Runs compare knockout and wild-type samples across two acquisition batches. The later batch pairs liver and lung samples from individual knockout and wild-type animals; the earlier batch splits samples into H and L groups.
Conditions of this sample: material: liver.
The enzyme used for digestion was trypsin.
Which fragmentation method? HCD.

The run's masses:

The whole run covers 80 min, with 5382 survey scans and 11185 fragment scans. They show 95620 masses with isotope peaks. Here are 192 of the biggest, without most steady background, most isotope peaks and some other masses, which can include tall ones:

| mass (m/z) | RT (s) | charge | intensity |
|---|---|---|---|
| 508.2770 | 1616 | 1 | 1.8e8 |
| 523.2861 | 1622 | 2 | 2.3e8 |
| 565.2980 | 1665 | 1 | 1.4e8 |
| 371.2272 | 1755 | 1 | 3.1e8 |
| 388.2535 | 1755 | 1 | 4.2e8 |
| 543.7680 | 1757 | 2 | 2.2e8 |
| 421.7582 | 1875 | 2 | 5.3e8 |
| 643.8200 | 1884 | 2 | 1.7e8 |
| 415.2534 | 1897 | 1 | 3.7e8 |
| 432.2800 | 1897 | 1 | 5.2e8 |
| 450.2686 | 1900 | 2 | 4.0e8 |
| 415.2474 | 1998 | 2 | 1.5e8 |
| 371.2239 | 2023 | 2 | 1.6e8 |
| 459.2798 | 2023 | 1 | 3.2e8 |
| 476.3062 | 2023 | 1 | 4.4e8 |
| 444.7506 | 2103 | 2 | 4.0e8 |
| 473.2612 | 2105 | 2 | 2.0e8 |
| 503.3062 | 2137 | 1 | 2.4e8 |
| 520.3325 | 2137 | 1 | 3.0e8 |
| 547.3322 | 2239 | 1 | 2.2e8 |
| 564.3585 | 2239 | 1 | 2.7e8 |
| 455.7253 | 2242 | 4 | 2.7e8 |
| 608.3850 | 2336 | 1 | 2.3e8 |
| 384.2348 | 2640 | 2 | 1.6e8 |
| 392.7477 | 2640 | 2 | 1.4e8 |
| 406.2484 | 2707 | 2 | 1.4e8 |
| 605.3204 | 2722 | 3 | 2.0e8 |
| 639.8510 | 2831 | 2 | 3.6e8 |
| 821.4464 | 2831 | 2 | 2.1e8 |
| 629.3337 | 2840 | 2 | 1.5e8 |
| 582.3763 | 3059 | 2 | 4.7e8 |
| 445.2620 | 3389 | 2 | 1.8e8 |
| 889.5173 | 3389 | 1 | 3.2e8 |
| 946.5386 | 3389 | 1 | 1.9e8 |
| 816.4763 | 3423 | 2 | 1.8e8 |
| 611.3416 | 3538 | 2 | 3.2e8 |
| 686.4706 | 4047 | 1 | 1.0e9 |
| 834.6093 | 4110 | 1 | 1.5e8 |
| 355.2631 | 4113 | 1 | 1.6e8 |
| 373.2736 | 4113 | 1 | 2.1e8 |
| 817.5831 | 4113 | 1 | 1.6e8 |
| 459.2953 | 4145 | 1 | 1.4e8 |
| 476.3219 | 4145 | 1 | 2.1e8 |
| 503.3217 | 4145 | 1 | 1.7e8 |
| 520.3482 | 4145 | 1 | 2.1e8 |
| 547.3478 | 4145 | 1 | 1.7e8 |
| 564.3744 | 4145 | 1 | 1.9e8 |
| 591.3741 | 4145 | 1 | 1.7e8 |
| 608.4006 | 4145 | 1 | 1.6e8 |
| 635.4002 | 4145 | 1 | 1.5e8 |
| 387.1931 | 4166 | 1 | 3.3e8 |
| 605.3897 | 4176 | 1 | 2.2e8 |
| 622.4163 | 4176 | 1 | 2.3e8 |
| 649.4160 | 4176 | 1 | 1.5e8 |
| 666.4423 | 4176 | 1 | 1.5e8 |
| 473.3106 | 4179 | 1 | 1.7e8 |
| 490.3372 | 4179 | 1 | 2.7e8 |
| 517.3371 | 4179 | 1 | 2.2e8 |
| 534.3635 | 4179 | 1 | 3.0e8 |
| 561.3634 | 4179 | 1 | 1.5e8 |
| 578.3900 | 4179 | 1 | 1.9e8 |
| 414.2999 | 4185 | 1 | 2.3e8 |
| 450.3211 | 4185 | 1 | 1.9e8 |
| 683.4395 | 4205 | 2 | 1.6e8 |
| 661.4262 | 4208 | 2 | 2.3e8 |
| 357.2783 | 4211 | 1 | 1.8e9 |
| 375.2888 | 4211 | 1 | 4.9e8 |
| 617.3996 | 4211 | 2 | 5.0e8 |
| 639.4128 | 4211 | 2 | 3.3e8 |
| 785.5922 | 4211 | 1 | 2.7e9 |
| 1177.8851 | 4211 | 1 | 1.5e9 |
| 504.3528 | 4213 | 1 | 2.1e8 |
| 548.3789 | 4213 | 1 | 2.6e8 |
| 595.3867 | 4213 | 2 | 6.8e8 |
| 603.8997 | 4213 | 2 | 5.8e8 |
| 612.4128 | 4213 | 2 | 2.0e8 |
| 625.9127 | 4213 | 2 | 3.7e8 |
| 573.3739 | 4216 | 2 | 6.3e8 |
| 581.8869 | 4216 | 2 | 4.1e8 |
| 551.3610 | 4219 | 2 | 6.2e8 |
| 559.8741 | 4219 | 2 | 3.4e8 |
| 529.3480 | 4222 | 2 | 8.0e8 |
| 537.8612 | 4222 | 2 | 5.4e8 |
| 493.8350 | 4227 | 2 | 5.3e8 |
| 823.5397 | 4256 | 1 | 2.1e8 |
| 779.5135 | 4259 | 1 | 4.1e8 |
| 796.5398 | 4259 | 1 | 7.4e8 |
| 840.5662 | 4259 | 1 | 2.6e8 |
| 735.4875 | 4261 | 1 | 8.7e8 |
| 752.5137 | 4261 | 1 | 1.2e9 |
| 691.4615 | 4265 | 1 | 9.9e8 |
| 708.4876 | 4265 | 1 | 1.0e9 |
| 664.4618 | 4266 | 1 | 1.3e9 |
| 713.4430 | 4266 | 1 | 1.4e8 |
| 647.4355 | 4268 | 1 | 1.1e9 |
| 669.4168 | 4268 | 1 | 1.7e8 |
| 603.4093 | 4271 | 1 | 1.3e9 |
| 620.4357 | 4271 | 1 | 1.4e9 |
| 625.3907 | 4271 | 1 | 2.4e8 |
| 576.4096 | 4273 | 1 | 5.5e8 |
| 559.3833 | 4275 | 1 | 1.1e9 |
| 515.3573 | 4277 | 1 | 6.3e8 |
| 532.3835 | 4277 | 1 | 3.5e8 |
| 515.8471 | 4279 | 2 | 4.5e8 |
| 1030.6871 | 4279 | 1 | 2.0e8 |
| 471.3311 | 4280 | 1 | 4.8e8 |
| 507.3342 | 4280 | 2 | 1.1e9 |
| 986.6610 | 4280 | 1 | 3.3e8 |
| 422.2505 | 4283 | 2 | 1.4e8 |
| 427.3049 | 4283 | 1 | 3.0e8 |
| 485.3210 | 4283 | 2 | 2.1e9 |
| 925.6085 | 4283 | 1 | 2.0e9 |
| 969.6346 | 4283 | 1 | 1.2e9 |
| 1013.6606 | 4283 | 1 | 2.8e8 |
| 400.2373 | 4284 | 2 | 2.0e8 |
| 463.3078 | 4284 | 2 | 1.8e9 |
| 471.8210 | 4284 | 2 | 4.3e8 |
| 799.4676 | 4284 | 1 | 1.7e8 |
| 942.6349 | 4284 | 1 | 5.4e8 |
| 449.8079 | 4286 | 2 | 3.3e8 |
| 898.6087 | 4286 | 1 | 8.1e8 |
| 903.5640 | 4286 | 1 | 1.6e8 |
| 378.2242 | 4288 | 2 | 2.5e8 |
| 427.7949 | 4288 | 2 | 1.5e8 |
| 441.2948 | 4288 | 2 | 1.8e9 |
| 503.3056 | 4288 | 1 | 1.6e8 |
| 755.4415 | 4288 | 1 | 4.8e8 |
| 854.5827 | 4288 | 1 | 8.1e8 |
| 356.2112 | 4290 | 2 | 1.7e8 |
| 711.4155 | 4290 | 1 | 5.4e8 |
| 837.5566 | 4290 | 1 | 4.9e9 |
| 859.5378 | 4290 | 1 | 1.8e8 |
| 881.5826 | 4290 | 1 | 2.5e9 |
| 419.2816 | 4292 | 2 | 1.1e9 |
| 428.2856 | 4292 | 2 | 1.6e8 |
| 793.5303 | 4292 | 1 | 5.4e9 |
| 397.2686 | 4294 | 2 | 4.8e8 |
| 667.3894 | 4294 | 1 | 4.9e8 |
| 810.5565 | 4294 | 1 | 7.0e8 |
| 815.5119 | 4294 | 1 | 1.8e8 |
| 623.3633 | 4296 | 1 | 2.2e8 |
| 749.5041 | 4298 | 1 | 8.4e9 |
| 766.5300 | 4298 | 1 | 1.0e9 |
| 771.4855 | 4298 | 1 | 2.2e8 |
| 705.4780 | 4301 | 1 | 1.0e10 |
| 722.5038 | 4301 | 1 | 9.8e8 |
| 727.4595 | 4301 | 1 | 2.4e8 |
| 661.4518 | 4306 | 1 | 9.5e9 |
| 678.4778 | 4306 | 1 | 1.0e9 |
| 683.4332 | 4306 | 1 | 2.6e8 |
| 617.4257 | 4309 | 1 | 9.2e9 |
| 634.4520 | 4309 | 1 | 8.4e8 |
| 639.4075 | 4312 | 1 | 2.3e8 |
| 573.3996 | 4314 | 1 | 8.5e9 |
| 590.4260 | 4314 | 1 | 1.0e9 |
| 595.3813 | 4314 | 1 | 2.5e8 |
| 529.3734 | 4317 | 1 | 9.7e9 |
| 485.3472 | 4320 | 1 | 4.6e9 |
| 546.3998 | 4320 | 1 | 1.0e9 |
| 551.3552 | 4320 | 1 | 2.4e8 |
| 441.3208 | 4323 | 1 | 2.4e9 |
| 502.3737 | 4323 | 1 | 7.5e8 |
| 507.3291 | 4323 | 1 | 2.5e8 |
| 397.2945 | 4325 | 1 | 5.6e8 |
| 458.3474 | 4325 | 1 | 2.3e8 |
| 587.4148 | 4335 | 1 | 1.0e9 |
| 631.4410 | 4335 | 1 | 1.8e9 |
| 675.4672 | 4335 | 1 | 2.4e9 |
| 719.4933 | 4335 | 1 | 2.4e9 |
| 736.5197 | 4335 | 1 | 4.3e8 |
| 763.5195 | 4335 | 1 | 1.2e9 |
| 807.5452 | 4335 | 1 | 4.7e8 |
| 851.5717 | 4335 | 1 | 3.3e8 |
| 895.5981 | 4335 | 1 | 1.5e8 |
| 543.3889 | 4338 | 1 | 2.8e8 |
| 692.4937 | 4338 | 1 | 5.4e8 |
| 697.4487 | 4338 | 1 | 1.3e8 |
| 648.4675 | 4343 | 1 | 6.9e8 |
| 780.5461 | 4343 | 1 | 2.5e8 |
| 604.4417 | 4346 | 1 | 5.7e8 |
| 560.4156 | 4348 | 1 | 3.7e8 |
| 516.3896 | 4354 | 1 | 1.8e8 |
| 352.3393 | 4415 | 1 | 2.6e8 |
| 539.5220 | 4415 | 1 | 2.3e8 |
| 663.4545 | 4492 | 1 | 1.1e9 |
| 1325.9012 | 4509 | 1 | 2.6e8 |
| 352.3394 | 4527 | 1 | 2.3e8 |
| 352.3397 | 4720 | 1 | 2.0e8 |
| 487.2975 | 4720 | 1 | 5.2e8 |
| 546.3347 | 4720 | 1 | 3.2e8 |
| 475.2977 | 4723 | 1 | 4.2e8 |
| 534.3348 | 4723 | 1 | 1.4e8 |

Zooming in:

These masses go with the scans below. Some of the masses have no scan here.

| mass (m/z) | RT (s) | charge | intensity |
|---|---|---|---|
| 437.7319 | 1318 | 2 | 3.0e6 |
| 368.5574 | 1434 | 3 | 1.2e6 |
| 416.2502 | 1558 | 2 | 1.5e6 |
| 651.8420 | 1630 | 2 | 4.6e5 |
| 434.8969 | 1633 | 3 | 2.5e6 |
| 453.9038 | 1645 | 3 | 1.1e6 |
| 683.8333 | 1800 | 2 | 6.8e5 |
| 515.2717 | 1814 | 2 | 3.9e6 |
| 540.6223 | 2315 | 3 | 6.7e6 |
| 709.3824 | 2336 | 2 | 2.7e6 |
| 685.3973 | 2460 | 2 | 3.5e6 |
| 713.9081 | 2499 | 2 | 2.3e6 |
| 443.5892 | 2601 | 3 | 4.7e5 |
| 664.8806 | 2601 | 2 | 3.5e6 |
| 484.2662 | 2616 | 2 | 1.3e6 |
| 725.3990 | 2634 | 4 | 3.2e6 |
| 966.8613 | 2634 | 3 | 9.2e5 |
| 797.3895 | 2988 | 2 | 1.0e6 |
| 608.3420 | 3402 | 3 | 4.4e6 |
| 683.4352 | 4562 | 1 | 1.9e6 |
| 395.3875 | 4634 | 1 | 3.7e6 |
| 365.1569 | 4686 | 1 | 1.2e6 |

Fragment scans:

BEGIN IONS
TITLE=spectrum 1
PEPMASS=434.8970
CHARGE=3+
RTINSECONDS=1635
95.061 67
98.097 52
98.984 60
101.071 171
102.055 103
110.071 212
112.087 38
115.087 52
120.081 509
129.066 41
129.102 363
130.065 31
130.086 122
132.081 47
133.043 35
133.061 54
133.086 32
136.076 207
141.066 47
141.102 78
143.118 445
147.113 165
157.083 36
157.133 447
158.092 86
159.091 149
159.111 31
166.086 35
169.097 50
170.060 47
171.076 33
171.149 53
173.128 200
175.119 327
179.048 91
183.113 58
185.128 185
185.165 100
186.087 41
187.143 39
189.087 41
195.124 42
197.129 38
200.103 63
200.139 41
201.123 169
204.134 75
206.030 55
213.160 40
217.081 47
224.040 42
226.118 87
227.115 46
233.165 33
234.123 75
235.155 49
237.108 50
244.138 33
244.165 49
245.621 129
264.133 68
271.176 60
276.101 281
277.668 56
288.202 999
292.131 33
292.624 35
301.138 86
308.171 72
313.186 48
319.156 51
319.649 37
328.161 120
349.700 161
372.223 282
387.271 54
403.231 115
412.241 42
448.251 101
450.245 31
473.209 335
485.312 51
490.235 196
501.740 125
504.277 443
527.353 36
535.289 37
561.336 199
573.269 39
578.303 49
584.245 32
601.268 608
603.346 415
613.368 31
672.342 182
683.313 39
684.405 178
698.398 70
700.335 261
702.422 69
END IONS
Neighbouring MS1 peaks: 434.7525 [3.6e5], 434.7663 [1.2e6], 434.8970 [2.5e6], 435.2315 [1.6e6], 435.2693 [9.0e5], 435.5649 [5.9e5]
Potential peptides:
- SRNDQVVTDLR | 99%
Assignments: 101.071 [imm Q], 112.087 [imm R-NH3], 158.092 [y1-NH3], 175.119 [y1], 227.115 [b2-NH3], 237.108 [b4++], 244.138 [b2], 271.176 [y2-NH3], 288.202 [y2], 292.131 [b5-H2O++], 292.624 [b5-NH3++], 301.138 [b5++], 403.231 [y3], 473.209 [b4], 504.277 [y4], 573.269 [a5], 584.245 [b5-NH3], 601.268 [b5], 603.346 [y5], 672.342 [a6], 683.313 [b6-NH3], 684.405 [y6-H2O], 700.335 [b6]

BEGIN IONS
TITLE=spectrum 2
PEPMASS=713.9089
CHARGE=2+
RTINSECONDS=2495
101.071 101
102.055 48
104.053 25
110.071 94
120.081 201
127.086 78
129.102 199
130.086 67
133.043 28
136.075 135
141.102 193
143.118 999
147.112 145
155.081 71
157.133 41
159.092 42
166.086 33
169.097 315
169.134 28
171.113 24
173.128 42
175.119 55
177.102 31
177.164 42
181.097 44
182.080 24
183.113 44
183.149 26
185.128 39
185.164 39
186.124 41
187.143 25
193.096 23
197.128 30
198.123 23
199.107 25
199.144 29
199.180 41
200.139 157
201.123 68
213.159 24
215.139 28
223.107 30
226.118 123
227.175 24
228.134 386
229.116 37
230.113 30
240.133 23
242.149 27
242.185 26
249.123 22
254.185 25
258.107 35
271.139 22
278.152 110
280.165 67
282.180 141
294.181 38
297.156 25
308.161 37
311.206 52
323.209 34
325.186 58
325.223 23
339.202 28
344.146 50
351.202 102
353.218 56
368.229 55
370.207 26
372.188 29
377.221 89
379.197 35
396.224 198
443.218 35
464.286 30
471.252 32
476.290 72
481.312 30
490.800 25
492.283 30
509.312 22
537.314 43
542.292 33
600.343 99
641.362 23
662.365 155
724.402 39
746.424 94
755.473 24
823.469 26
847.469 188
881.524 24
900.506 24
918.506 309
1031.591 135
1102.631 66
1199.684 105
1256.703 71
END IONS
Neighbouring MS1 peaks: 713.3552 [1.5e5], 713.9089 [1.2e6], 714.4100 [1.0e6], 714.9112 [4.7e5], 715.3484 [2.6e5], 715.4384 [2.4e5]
Potential peptides:
- (+57.02)-LGPALATGNVVVMK | 85%
Assignments: 104.053 [imm M], 127.086 [int. GP-CO], 129.102 [y1-H2O], 130.086 [y1-NH3], 141.102 [int. PA-CO], 143.118 [a1], 147.112 [y1], 155.081 [int. GP], 157.133 [int. AL-CO], 169.097 [int. PA], 171.113 [b1], 185.128 [int. AL], 199.144 [int. VV], 200.139 [a2], 226.118 [int. GPA], 228.134 [b2], 230.113 [int. ATG], 271.139 [int. GNV], 278.152 [y2], 282.180 [int. PAL], 325.186 [b3], 339.202 [int. GPAL], 353.218 [int. PALA], 368.229 [a4], 370.207 [int. GNVV], 372.188 [int. TGNV], 377.221 [y3], 396.224 [b4], 476.290 [y4], 481.312 [a5], 509.312 [b5], 600.343 [y12++], 746.424 [y7], 847.469 [y8], 918.506 [y9], 1031.591 [y10], 1102.631 [y11], 1199.684 [y12], 1256.703 [y13]

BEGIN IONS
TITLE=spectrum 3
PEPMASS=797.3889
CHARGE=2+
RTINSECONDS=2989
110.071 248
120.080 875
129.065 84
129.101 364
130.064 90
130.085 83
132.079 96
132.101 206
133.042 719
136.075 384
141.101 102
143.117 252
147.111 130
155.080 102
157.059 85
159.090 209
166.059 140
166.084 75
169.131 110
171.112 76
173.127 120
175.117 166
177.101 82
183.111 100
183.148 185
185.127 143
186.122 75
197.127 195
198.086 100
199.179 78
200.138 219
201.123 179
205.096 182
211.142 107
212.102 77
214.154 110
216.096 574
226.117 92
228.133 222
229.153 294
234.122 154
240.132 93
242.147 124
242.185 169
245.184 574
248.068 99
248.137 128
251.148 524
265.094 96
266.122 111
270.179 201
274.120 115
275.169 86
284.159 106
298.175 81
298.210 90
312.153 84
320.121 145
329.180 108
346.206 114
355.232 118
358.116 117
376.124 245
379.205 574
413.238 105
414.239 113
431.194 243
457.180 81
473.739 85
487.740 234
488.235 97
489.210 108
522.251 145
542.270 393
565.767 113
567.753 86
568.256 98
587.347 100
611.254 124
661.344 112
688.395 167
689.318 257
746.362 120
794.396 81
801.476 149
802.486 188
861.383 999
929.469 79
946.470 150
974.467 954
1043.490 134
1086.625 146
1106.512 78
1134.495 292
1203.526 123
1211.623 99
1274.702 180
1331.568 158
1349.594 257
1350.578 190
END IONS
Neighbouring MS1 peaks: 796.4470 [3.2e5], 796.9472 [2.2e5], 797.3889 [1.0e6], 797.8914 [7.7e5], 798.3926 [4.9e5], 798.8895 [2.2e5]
Potential peptides:
- IHQYFGDLC(+57.02)SQLL | 99%
Assignments: 110.071 [imm H], 120.080 [imm F], 132.101 [y1], 133.042 [imm C(cam)], 136.075 [imm Y], 245.184 [y2], 251.148 [b2], 320.121 [int. FGD], 329.180 [int. SQL], 355.232 [y3-H2O], 358.116 [int. C(+57.02)SQ-H2O], 376.124 [int. C(+57.02)SQ], 379.205 [b3], 431.194 [b7++], 487.740 [b8++], 489.210 [int. LC(+57.02)SQ], 542.270 [b4], 567.753 [b9++], 568.256 [b9++ iso1], 746.362 [b6], 861.383 [b7], 946.470 [a8], 974.467 [b8], 1134.495 [b9], 1203.526 [b10-H2O], 1331.568 [b11-H2O], 1349.594 [b11]

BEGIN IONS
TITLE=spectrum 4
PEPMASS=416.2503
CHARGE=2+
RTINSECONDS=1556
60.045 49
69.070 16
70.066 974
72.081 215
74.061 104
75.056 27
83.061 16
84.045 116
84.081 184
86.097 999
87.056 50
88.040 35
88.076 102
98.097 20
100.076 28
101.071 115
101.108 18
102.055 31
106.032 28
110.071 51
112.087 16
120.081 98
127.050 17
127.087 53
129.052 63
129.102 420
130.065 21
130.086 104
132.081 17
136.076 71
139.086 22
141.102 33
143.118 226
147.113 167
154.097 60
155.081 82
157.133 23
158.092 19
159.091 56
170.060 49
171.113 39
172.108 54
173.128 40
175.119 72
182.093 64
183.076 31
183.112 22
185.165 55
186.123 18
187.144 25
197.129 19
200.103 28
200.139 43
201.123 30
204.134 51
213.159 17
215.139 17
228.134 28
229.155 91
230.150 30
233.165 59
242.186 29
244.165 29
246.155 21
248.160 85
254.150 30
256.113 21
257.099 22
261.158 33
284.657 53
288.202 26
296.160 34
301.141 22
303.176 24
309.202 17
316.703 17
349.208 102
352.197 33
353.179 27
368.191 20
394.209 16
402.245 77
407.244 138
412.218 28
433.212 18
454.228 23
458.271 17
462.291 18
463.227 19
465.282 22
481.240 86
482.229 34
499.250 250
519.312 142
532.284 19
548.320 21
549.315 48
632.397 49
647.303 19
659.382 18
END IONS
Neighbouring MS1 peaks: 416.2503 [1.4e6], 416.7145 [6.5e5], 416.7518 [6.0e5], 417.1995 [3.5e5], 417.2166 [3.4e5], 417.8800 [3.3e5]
Potential peptides:
- QALGITTK | 99%
Assignments: 74.061 [imm T], 84.045 [imm Q-NH3], 84.081 [imm K-NH3], 86.097 [imm L/I], 101.071 [a1], 101.108 [imm K], 129.102 [y1-H2O], 130.086 [y1-NH3], 147.113 [y1], 172.108 [a2], 182.093 [b2-H2O], 183.076 [b2-NH3], 200.103 [b2], 230.150 [y2-H2O], 248.160 [y2], 296.160 [b3-NH3], 316.703 [y6++], 349.208 [y3], 352.197 [b4-H2O], 353.179 [b4-NH3], 407.244 [prec-H2O++], 462.291 [y4], 465.282 [b5-H2O], 519.312 [y5], 632.397 [y6]

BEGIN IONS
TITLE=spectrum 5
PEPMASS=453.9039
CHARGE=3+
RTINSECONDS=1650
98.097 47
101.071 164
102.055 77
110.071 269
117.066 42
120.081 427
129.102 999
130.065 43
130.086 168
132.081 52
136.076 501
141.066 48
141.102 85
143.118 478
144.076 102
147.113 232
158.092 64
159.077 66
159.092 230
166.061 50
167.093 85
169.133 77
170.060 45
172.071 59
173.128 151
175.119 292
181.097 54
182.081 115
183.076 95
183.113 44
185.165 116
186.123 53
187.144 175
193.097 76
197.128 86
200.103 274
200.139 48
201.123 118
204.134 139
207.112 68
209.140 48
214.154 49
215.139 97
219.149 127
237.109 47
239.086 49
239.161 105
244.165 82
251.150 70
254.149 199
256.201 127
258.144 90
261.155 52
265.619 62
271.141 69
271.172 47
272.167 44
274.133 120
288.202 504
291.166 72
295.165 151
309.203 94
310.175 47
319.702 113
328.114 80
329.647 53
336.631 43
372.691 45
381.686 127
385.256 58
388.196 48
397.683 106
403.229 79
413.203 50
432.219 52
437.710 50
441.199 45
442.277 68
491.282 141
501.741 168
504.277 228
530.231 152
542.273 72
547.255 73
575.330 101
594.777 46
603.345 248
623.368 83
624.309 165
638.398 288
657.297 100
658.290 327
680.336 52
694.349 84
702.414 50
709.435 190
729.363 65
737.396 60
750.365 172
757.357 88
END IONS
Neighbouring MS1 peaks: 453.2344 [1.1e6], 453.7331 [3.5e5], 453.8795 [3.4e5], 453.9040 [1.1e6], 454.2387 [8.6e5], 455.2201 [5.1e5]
Relative to scan 1, the neutral mass is about 57.02 Da heavier. Recurring here: that scan's y1, y2, y3, y4 and y5. Moved by the same mass, divided by the ion's charge: that scan's b4 to 530.231, b4++ to 265.619, b5 to 658.290, b5++ to 329.647, b6 to 757.357.
Potential peptides:
- (+57.02)-SRNDQVVTDLR | 55%
Assignments: 101.071 [imm Q], 117.066 [a1], 158.092 [y1-NH3], 175.119 [y1], 265.619 [b4++], 288.202 [y2], 329.647 [b5++], 403.229 [y3], 504.277 [y4], 530.231 [b4], 603.345 [y5], 658.290 [b5], 702.414 [y6], 729.363 [a6], 757.357 [b6]

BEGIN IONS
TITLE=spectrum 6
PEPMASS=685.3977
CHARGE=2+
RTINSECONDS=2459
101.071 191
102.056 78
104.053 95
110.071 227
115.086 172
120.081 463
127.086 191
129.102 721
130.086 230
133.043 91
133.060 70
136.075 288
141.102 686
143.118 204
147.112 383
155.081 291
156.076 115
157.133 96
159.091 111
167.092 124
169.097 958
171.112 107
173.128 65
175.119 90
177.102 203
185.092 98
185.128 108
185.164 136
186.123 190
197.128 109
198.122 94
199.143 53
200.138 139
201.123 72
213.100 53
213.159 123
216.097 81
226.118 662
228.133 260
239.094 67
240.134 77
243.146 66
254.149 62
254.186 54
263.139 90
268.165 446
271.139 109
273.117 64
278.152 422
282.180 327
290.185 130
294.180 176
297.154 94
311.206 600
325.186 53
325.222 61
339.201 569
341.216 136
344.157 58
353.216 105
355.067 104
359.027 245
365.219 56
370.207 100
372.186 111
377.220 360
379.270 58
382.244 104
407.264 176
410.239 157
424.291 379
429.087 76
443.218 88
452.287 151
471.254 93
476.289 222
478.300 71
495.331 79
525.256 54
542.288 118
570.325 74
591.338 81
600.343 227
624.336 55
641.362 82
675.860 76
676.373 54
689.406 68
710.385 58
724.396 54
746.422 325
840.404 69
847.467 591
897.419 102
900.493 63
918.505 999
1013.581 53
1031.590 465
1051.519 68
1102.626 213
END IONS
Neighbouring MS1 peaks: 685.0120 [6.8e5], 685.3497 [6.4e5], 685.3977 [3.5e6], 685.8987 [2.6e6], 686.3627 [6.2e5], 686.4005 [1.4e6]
Compared with scan 2, this peptide measures about 57.02 Da lighter. The peaks in common include that scan's y3, y4, y7, y8, y9, y10, y11 and y12++. Shifted by that mass: that scan's b2 to 171.112, b3 to 268.165, b4 to 339.201, b5 to 452.287.
Potential peptides:
- LGPALATGNVVVMK | 99%
Assignments: 104.053 [imm M], 129.102 [y1-H2O], 130.086 [y1-NH3], 143.118 [a2], 147.112 [y1], 171.112 [b2], 226.118 [int. GPA], 268.165 [b3], 271.139 [int. GNV], 273.117 [int. TGN], 278.152 [y2], 282.180 [int. PAL], 311.206 [a4], 339.201 [b4], 344.157 [int. ATGN], 353.216 [int. PALA], 370.207 [int. GNVV], 372.186 [int. TGNV], 377.220 [y3], 424.291 [a5], 452.287 [b5], 476.289 [y4], 591.338 [y12-H2O++], 600.343 [y12++], 689.406 [y6], 746.422 [y7], 847.467 [y8], 900.493 [y9-H2O], 918.505 [y9], 1013.581 [y10-H2O], 1031.590 [y10], 1102.626 [y11]

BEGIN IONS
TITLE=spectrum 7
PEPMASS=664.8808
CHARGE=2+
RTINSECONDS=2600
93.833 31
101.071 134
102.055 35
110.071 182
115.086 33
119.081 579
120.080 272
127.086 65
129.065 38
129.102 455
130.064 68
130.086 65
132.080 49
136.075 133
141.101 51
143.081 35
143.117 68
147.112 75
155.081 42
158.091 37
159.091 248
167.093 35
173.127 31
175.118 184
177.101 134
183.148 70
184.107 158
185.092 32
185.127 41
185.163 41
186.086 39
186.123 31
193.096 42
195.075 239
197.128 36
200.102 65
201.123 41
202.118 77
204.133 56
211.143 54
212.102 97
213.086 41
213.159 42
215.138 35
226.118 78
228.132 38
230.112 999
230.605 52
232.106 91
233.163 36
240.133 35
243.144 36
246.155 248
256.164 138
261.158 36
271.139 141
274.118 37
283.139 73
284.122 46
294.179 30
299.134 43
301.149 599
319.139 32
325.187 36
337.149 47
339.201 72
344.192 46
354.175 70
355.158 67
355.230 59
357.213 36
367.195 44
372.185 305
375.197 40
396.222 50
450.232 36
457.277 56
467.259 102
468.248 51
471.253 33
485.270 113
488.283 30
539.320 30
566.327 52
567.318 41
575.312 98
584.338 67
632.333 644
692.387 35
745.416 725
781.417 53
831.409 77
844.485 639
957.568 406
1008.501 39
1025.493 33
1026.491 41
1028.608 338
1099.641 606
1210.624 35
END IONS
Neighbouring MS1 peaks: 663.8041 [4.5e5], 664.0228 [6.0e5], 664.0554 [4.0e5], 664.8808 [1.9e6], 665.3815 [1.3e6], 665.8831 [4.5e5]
Potential peptides:
- TQAALVLGSLEAR | 99%
Assignments: 101.071 [imm Q], 102.055 [imm E], 115.086 [int. AA-CO], 143.081 [int. AA], 158.091 [y1-NH3], 173.127 [int. SL-CO], 175.118 [y1], 185.127 [int. AL], 185.163 [int. LV-CO], 200.102 [int. QA], 201.123 [int. SL], 202.118 [a2], 212.102 [b2-H2O], 213.086 [b2-NH3], 213.159 [int. LV], 230.112 [b2], 246.155 [y2], 256.164 [int. AAL], 271.139 [int. QAA], 283.139 [b3-H2O], 284.122 [b3-NH3], 301.149 [b3], 344.192 [a4], 354.175 [b4-H2O], 355.158 [b4-NH3], 355.230 [int. AALV], 357.213 [int. VLGS], 372.185 [b4], 375.197 [y3], 457.277 [a5], 467.259 [b5-H2O], 468.248 [b5-NH3], 471.253 [y4-NH3], 485.270 [b5], 488.283 [y4], 566.327 [b6-H2O], 575.312 [y5], 584.338 [b6], 632.333 [y6], 745.416 [y7], 844.485 [y8], 957.568 [y9], 1028.608 [y10], 1099.641 [y11]

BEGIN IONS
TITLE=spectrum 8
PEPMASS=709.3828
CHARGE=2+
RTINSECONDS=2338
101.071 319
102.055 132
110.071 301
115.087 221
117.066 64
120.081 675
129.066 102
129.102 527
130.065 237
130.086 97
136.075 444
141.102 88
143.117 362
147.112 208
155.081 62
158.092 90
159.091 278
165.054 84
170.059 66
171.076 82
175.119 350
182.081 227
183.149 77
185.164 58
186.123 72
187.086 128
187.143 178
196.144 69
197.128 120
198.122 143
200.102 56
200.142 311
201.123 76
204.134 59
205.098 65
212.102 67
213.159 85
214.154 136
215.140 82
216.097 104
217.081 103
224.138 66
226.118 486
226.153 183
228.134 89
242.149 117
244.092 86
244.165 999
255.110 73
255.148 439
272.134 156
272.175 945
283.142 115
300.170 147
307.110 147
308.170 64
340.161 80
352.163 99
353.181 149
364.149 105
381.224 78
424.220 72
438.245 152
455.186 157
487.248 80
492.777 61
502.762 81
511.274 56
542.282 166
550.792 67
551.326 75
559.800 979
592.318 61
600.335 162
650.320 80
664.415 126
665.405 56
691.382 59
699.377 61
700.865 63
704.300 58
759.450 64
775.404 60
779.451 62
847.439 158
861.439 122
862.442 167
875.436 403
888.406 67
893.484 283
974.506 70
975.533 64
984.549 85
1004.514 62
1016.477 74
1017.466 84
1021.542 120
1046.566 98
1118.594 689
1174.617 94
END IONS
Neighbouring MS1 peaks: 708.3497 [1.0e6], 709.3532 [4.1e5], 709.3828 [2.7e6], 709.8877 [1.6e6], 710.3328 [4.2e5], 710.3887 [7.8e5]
Potential peptides:
- WLPQNDLLGHPK | 50%
- WIPQNDLLGHPK | 50%
Assignments (first sequence): 101.071 [imm Q], 110.071 [imm H], 129.102 [y1-H2O], 130.086 [y1-NH3], 147.112 [y1], 159.091 [imm W], 226.153 [y2-H2O], 244.165 [y2], 272.175 [a2], 300.170 [b2], 308.170 [int. LGH], 340.161 [int. PQN], 381.224 [y3], 438.245 [y4], 455.186 [int. PQND], 502.762 [y9-NH3++], 511.274 [y9++], 550.792 [y10-H2O++], 551.326 [y5], 559.800 [y10++], 664.415 [y6], 700.865 [prec-NH3++], 893.484 [y8], 1004.514 [y9-NH3], 1021.542 [y9], 1118.594 [y10]

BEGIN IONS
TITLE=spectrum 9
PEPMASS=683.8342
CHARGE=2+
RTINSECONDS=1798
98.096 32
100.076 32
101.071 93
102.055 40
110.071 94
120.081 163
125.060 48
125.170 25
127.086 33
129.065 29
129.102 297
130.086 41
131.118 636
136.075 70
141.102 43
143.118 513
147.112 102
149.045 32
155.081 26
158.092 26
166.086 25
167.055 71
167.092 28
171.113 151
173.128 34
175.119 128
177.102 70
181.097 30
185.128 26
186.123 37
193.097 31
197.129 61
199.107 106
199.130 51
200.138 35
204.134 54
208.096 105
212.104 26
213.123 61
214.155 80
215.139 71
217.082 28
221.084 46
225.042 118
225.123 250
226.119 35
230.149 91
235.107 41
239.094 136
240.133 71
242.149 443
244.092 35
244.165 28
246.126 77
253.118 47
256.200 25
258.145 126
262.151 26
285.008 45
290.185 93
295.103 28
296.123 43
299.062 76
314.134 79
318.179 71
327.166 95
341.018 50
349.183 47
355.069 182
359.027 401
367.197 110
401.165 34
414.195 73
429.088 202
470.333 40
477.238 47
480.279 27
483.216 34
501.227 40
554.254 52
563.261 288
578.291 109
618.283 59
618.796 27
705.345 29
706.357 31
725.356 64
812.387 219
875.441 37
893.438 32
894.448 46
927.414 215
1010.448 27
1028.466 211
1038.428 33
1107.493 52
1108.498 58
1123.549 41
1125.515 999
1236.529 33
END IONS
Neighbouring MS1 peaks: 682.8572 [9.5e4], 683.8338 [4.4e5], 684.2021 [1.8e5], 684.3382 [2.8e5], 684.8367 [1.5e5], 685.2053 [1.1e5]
Potential peptides:
- LQPTDSFTQSSR | 99%
Assignments: 101.071 [imm Q], 120.081 [imm F], 158.092 [y1-NH3], 175.119 [y1], 214.155 [a2], 225.123 [b2-NH3], 242.149 [b2], 262.151 [y2], 296.123 [int. PTD-H2O], 314.134 [int. PTD], 327.166 [int. QPT], 349.183 [y3], 401.165 [int. PTDS], 477.238 [y4], 554.254 [y10-H2O++], 563.261 [y10++], 578.291 [y5], 618.283 [y11-H2O++], 725.356 [y6], 812.387 [y7], 927.414 [y8], 1010.448 [y9-H2O], 1028.466 [y9], 1108.498 [y10-NH3], 1125.515 [y10]

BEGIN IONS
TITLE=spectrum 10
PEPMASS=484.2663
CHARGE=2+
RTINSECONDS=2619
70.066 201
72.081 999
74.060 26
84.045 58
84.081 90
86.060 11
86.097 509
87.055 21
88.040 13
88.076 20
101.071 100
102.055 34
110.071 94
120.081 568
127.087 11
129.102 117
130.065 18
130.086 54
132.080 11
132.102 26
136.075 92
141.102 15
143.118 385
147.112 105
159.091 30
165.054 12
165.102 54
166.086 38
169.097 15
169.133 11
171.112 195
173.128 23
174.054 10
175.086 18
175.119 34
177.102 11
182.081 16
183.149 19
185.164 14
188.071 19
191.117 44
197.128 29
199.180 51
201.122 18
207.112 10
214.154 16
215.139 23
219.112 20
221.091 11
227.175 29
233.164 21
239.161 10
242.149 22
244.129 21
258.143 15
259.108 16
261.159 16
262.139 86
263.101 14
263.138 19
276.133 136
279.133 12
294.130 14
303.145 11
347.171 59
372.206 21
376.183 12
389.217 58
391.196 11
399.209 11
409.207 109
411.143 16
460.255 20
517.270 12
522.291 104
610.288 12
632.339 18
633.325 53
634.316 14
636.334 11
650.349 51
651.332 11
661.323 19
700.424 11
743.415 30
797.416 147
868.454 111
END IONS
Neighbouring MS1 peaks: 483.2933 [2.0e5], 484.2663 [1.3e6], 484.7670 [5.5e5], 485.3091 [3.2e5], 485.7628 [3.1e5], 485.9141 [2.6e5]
Potential peptides:
- VAFQLFDK | 99%
Assignments: 72.081 [imm V], 84.045 [imm Q-NH3], 84.081 [imm K-NH3], 86.097 [imm L/I], 88.040 [imm D], 101.071 [imm Q], 120.081 [imm F], 129.102 [y1-H2O], 130.086 [y1-NH3], 143.118 [a2], 147.112 [y1], 171.112 [b2], 191.117 [int. AF-CO], 214.154 [int. QL-CO], 219.112 [int. AF], 233.164 [int. LF-CO], 242.149 [int. QL], 244.129 [y2-H2O], 261.159 [int. LF], 262.139 [y2], 263.101 [int. FD], 276.133 [int. FQ], 347.171 [int. AFQ], 376.183 [int. LFD], 389.217 [int. FQL], 391.196 [y3-H2O], 399.209 [y6++], 409.207 [y3], 460.255 [int. AFQL], 522.291 [y4], 632.339 [y5-H2O], 633.325 [y5-NH3], 650.349 [y5], 797.416 [y6], 868.454 [y7]

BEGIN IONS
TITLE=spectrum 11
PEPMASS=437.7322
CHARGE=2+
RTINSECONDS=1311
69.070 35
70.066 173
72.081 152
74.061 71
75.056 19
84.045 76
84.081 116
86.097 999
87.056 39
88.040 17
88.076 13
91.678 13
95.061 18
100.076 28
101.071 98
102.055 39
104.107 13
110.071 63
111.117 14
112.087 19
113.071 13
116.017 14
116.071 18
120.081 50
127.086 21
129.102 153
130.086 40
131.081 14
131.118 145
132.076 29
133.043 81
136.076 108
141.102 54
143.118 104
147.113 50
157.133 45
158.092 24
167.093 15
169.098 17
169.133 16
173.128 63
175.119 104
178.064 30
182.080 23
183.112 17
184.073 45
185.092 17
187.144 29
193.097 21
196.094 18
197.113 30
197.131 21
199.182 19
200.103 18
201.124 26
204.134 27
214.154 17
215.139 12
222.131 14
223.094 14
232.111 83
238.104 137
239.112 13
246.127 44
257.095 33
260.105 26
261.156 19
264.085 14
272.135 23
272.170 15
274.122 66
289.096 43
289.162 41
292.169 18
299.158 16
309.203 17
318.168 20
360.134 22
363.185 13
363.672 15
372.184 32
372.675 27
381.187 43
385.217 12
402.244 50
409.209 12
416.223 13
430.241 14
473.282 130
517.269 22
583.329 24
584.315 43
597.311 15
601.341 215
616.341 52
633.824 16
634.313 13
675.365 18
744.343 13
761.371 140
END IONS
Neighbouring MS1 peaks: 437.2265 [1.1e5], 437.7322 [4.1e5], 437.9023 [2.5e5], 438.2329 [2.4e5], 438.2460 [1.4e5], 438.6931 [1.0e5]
Potential peptides:
- IC(+57.02)QALNR | 99%
Assignments: 84.045 [imm Q-NH3], 86.097 [imm L/I], 87.056 [imm N], 101.071 [imm Q], 112.087 [imm R-NH3], 133.043 [imm C(cam)], 158.092 [y1-NH3], 175.119 [y1], 246.127 [a2], 272.135 [y2-NH3], 274.122 [b2], 289.162 [y2], 360.134 [int. C(+57.02)QA], 372.675 [y6-NH3++], 381.187 [y6++], 385.217 [y3-NH3], 402.244 [y3], 473.282 [y4], 584.315 [y5-NH3], 601.341 [y5], 744.343 [y6-NH3], 761.371 [y6]

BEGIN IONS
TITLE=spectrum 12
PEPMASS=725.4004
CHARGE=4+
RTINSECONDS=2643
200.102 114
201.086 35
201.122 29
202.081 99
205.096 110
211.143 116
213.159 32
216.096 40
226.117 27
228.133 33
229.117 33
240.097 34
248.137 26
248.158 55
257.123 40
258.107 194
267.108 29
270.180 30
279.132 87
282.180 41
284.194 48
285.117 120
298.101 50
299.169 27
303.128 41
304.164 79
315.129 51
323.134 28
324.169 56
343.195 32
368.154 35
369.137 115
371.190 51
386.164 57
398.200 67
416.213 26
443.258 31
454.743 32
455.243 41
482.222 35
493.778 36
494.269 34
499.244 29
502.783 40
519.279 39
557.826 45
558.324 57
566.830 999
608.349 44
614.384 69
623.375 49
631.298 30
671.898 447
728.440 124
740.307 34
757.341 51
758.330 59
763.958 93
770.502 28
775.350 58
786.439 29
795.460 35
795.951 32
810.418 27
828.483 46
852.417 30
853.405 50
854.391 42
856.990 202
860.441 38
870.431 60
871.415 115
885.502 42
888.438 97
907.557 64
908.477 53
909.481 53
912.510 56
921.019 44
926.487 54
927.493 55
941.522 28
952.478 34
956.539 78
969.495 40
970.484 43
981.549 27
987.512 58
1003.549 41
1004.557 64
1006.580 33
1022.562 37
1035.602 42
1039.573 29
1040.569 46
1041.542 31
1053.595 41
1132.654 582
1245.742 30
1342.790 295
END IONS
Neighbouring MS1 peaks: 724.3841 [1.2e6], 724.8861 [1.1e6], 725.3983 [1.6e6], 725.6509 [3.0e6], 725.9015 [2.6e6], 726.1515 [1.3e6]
Potential peptides:
- NSTLNTSGLVAQGEALPIPGAHRPGLVTK | 99%
Assignments: 200.102 [int. AQ], 201.086 [int. EA], 201.122 [int. VT], 202.081 [b2], 211.143 [int. LP], 213.159 [int. LV], 216.096 [int. NT], 226.117 [int. PGA], 228.133 [int. LN], 240.097 [int. GEA-H2O], 248.158 [y2], 257.123 [int. AQG], 258.107 [int. GEA], 270.180 [int. GLV], 282.180 [int. ALP], 284.194 [int. LVA], 285.117 [b3-H2O], 299.169 [int. VAQ], 303.128 [b3], 315.129 [int. QGE], 371.190 [int. GEAL], 386.164 [int. AQGE], 398.200 [b4-H2O], 416.213 [b4], 519.279 [int. PGAHR], 557.826 [y11-H2O++], 558.324 [y11-H2O++ iso1], 566.830 [y11++], 614.384 [y6], 623.375 [y12++], 631.298 [b6], 671.898 [y13++], 728.440 [y14++], 757.341 [b8-H2O], 758.330 [b8-NH3], 763.958 [y15++], 775.350 [b8], 828.483 [y16++], 856.990 [y17++], 860.441 [a9], 870.431 [b9-H2O], 871.415 [b9-NH3], 888.438 [b9], 912.510 [y18-NH3++], 921.019 [y18++], 956.539 [y19++], 969.495 [b10-H2O], 970.484 [b10-NH3], 987.512 [b10], 1035.602 [y10], 1132.654 [y11], 1245.742 [y12], 1342.790 [y13]

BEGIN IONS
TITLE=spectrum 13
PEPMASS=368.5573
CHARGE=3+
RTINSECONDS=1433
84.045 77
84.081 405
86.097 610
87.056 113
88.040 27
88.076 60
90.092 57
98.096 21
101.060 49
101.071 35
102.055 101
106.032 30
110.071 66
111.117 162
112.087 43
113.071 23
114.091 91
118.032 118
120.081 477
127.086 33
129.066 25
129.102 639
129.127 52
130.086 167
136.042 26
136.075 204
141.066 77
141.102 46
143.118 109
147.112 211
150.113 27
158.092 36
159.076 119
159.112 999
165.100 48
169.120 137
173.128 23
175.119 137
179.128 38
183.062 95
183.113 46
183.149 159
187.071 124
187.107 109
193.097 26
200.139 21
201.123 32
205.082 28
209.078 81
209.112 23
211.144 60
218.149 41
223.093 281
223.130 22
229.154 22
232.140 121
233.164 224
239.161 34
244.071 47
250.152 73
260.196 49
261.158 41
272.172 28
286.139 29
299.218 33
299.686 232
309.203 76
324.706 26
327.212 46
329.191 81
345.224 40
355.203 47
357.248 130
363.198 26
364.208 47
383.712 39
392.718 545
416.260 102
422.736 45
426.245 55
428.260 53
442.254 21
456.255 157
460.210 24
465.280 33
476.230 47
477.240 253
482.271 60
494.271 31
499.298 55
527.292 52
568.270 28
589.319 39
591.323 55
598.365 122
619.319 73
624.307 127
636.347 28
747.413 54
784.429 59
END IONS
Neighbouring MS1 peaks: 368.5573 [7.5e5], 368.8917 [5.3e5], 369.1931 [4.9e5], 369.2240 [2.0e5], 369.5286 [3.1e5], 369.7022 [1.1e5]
Potential peptides:
- (+57.02)-RLEYKPIK | 55%
Assignments: 84.045 [imm E-H2O], 84.081 [imm K-NH3], 86.097 [imm L/I], 102.055 [imm E], 112.087 [imm R-NH3], 129.102 [y1-H2O], 130.086 [y1-NH3], 136.075 [imm Y], 147.112 [y1], 179.128 [y3++], 260.196 [y2], 299.218 [a2], 309.203 [b2-H2O], 324.706 [y5++], 327.212 [b2], 357.248 [y3], 422.736 [b6++], 428.260 [a3], 456.255 [b3], 591.323 [a4], 619.319 [b4], 747.413 [b5]

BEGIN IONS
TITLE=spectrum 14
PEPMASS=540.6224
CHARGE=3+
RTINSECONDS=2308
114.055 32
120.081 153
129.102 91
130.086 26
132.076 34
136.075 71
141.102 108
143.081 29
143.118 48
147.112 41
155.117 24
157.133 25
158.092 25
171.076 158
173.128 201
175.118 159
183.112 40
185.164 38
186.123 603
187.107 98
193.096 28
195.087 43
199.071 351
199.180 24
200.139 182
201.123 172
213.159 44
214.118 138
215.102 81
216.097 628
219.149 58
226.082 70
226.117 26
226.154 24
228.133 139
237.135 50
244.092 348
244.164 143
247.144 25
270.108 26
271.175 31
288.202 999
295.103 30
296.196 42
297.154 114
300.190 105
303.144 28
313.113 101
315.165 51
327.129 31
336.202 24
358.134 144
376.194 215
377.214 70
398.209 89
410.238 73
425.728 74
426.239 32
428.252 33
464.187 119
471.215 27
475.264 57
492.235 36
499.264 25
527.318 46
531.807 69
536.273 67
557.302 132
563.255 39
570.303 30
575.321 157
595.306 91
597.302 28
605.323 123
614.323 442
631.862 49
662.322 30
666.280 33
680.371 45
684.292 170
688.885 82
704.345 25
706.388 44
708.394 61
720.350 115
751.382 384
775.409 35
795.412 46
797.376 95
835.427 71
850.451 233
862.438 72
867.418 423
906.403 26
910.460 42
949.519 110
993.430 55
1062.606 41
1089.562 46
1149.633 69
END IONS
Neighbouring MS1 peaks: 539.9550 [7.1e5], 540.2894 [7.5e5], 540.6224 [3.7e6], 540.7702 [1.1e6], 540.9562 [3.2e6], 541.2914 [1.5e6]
Potential peptides:
- (+57.02)-GENLSLVVHGPGDIR | 55%
- GE(+57.02)NLSLVVHGPGDIR | 10%
Assignments (first sequence): 158.092 [y1-NH3], 173.128 [int. LS-CO], 175.118 [y1], 183.112 [int. LS-H2O], 185.164 [int. LV-CO], 195.087 [int. HG], 200.139 [int. NL-CO], 201.123 [int. LS], 213.159 [int. LV], 216.097 [a2], 226.082 [b2-H2O], 228.133 [int. NL], 237.135 [int. VH], 244.092 [b2], 270.108 [int. PGD], 271.175 [y2-NH3], 288.202 [y2], 297.154 [int. NLS-H2O], 300.190 [int. SLV], 315.165 [int. NLS], 327.129 [int. GPGD], 336.202 [int. VVH], 358.134 [b3], 376.194 [y7++], 425.728 [y8++], 428.252 [int. NLSL], 471.215 [b4], 475.264 [y9++], 531.807 [y10++], 557.302 [y5], 575.321 [y11++], 597.302 [y6-NH3], 614.323 [y6], 631.862 [y12++], 680.371 [y13-NH3++], 688.885 [y13++], 751.382 [y7], 850.451 [y8], 949.519 [y9], 1062.606 [y10], 1149.633 [y11]

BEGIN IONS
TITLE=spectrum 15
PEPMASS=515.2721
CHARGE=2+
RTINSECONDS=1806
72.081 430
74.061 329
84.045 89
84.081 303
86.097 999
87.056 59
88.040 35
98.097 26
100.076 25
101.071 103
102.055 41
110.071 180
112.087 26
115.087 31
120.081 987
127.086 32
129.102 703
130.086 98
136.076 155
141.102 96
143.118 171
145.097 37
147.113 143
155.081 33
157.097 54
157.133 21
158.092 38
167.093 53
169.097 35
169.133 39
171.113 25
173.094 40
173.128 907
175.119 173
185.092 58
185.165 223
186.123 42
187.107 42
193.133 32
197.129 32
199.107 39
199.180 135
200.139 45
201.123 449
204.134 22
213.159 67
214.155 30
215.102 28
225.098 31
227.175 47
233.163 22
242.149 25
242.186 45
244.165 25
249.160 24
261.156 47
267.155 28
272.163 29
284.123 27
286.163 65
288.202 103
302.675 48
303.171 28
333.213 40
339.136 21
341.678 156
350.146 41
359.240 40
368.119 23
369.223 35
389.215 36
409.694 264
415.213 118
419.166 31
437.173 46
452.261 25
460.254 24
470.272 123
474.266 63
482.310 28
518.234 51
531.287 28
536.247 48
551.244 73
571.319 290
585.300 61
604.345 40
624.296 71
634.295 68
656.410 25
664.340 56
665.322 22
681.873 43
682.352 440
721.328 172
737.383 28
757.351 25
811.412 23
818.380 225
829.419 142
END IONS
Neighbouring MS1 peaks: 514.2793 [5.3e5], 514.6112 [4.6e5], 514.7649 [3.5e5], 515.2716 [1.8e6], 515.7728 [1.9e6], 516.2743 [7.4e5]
Potential peptides:
- SLFPDHSVK | 99%
Assignments: 72.081 [imm V], 84.081 [imm K-NH3], 86.097 [imm L/I], 88.040 [imm D], 110.071 [imm H], 120.081 [imm F], 129.102 [y1-H2O], 130.086 [y1-NH3], 147.113 [y1], 169.097 [int. SV-H2O], 173.128 [a2], 187.107 [int. SV], 201.123 [b2], 225.098 [int. HS], 333.213 [y3], 341.678 [y6++], 350.146 [int. PDH], 415.213 [y7++], 452.261 [y4-H2O], 470.272 [y4], 536.247 [int. PDHSV], 585.300 [y5], 664.340 [y6-H2O], 665.322 [y6-NH3], 682.352 [y6], 811.412 [y7-H2O], 829.419 [y7]

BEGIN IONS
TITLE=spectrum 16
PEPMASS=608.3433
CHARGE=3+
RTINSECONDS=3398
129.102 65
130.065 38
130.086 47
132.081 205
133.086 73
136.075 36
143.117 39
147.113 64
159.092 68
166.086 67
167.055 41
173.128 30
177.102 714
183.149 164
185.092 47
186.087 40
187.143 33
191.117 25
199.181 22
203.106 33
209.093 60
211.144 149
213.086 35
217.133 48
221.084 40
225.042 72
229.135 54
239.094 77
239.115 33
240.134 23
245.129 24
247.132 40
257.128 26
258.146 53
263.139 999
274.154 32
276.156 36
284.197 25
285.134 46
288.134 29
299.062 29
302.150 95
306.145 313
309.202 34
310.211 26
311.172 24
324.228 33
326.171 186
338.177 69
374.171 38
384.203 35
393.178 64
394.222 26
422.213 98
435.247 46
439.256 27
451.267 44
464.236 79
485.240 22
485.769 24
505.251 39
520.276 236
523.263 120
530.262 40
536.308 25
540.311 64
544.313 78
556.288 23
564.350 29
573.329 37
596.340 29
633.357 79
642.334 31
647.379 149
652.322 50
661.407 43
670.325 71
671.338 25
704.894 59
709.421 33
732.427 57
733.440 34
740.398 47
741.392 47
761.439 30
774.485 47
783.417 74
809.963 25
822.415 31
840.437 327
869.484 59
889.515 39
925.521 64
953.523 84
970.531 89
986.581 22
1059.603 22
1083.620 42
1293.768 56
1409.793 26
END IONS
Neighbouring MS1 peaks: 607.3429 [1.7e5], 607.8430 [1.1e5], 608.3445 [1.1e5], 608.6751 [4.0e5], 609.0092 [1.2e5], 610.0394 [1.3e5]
Potential peptides:
- (+57.02)-FPLDPLITHVLPFEK | 85%
Assignments: 129.102 [y1-H2O], 130.086 [y1-NH3], 147.113 [y1], 177.102 [a1], 203.106 [y3-H2O++], 258.146 [y2-H2O], 274.154 [a2], 276.156 [y2], 302.150 [b2], 310.211 [int. VLP], 324.228 [int. PLI], 326.171 [int. PLD], 374.171 [int. PFE], 435.247 [y7++], 439.256 [int. LDPL], 451.267 [int. ITHV], 485.769 [y8++], 520.276 [y4], 530.262 [b4], 536.308 [int. PLDPL], 540.311 [y14+++], 633.357 [y5], 647.379 [y11++], 661.407 [int. PLITHV], 704.894 [y12++], 732.427 [y6], 740.398 [b6], 761.439 [y13++], 809.963 [y14++], 869.484 [y7], 953.523 [y8-NH3], 970.531 [y8], 1083.620 [y9], 1293.768 [y11]

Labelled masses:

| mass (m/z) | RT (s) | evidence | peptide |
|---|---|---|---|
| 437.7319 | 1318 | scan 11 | IC(+57.02)QALNR |
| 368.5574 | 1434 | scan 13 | (+57.02)-RLEYKPIK (uncertain) |
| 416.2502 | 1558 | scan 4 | QALGITTK |
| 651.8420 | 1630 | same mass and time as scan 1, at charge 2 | SRNDQVVTDLR |
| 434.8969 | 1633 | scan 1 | SRNDQVVTDLR |
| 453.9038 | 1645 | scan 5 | (+57.02)-SRNDQVVTDLR (uncertain) |
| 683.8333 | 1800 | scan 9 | LQPTDSFTQSSR |
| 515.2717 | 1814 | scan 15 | SLFPDHSVK |
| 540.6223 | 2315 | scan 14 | (+57.02)-GENLSLVVHGPGDIR (uncertain) |
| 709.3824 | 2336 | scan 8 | WLPQNDLLGHPK (I or L uncertain) |
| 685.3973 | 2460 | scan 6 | LGPALATGNVVVMK |
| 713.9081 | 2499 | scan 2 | (+57.02)-LGPALATGNVVVMK |
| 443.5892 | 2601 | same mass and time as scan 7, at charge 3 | TQAALVLGSLEAR |
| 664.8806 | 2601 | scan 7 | TQAALVLGSLEAR |
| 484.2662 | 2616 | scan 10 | VAFQLFDK |
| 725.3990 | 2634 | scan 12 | NSTLNTSGLVAQGEALPIPGAHRPGLVTK |
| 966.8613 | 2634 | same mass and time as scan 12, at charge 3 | NSTLNTSGLVAQGEALPIPGAHRPGLVTK |
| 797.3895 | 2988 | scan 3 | IHQYFGDLC(+57.02)SQLL |
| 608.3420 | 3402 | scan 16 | (+57.02)-FPLDPLITHVLPFEK |
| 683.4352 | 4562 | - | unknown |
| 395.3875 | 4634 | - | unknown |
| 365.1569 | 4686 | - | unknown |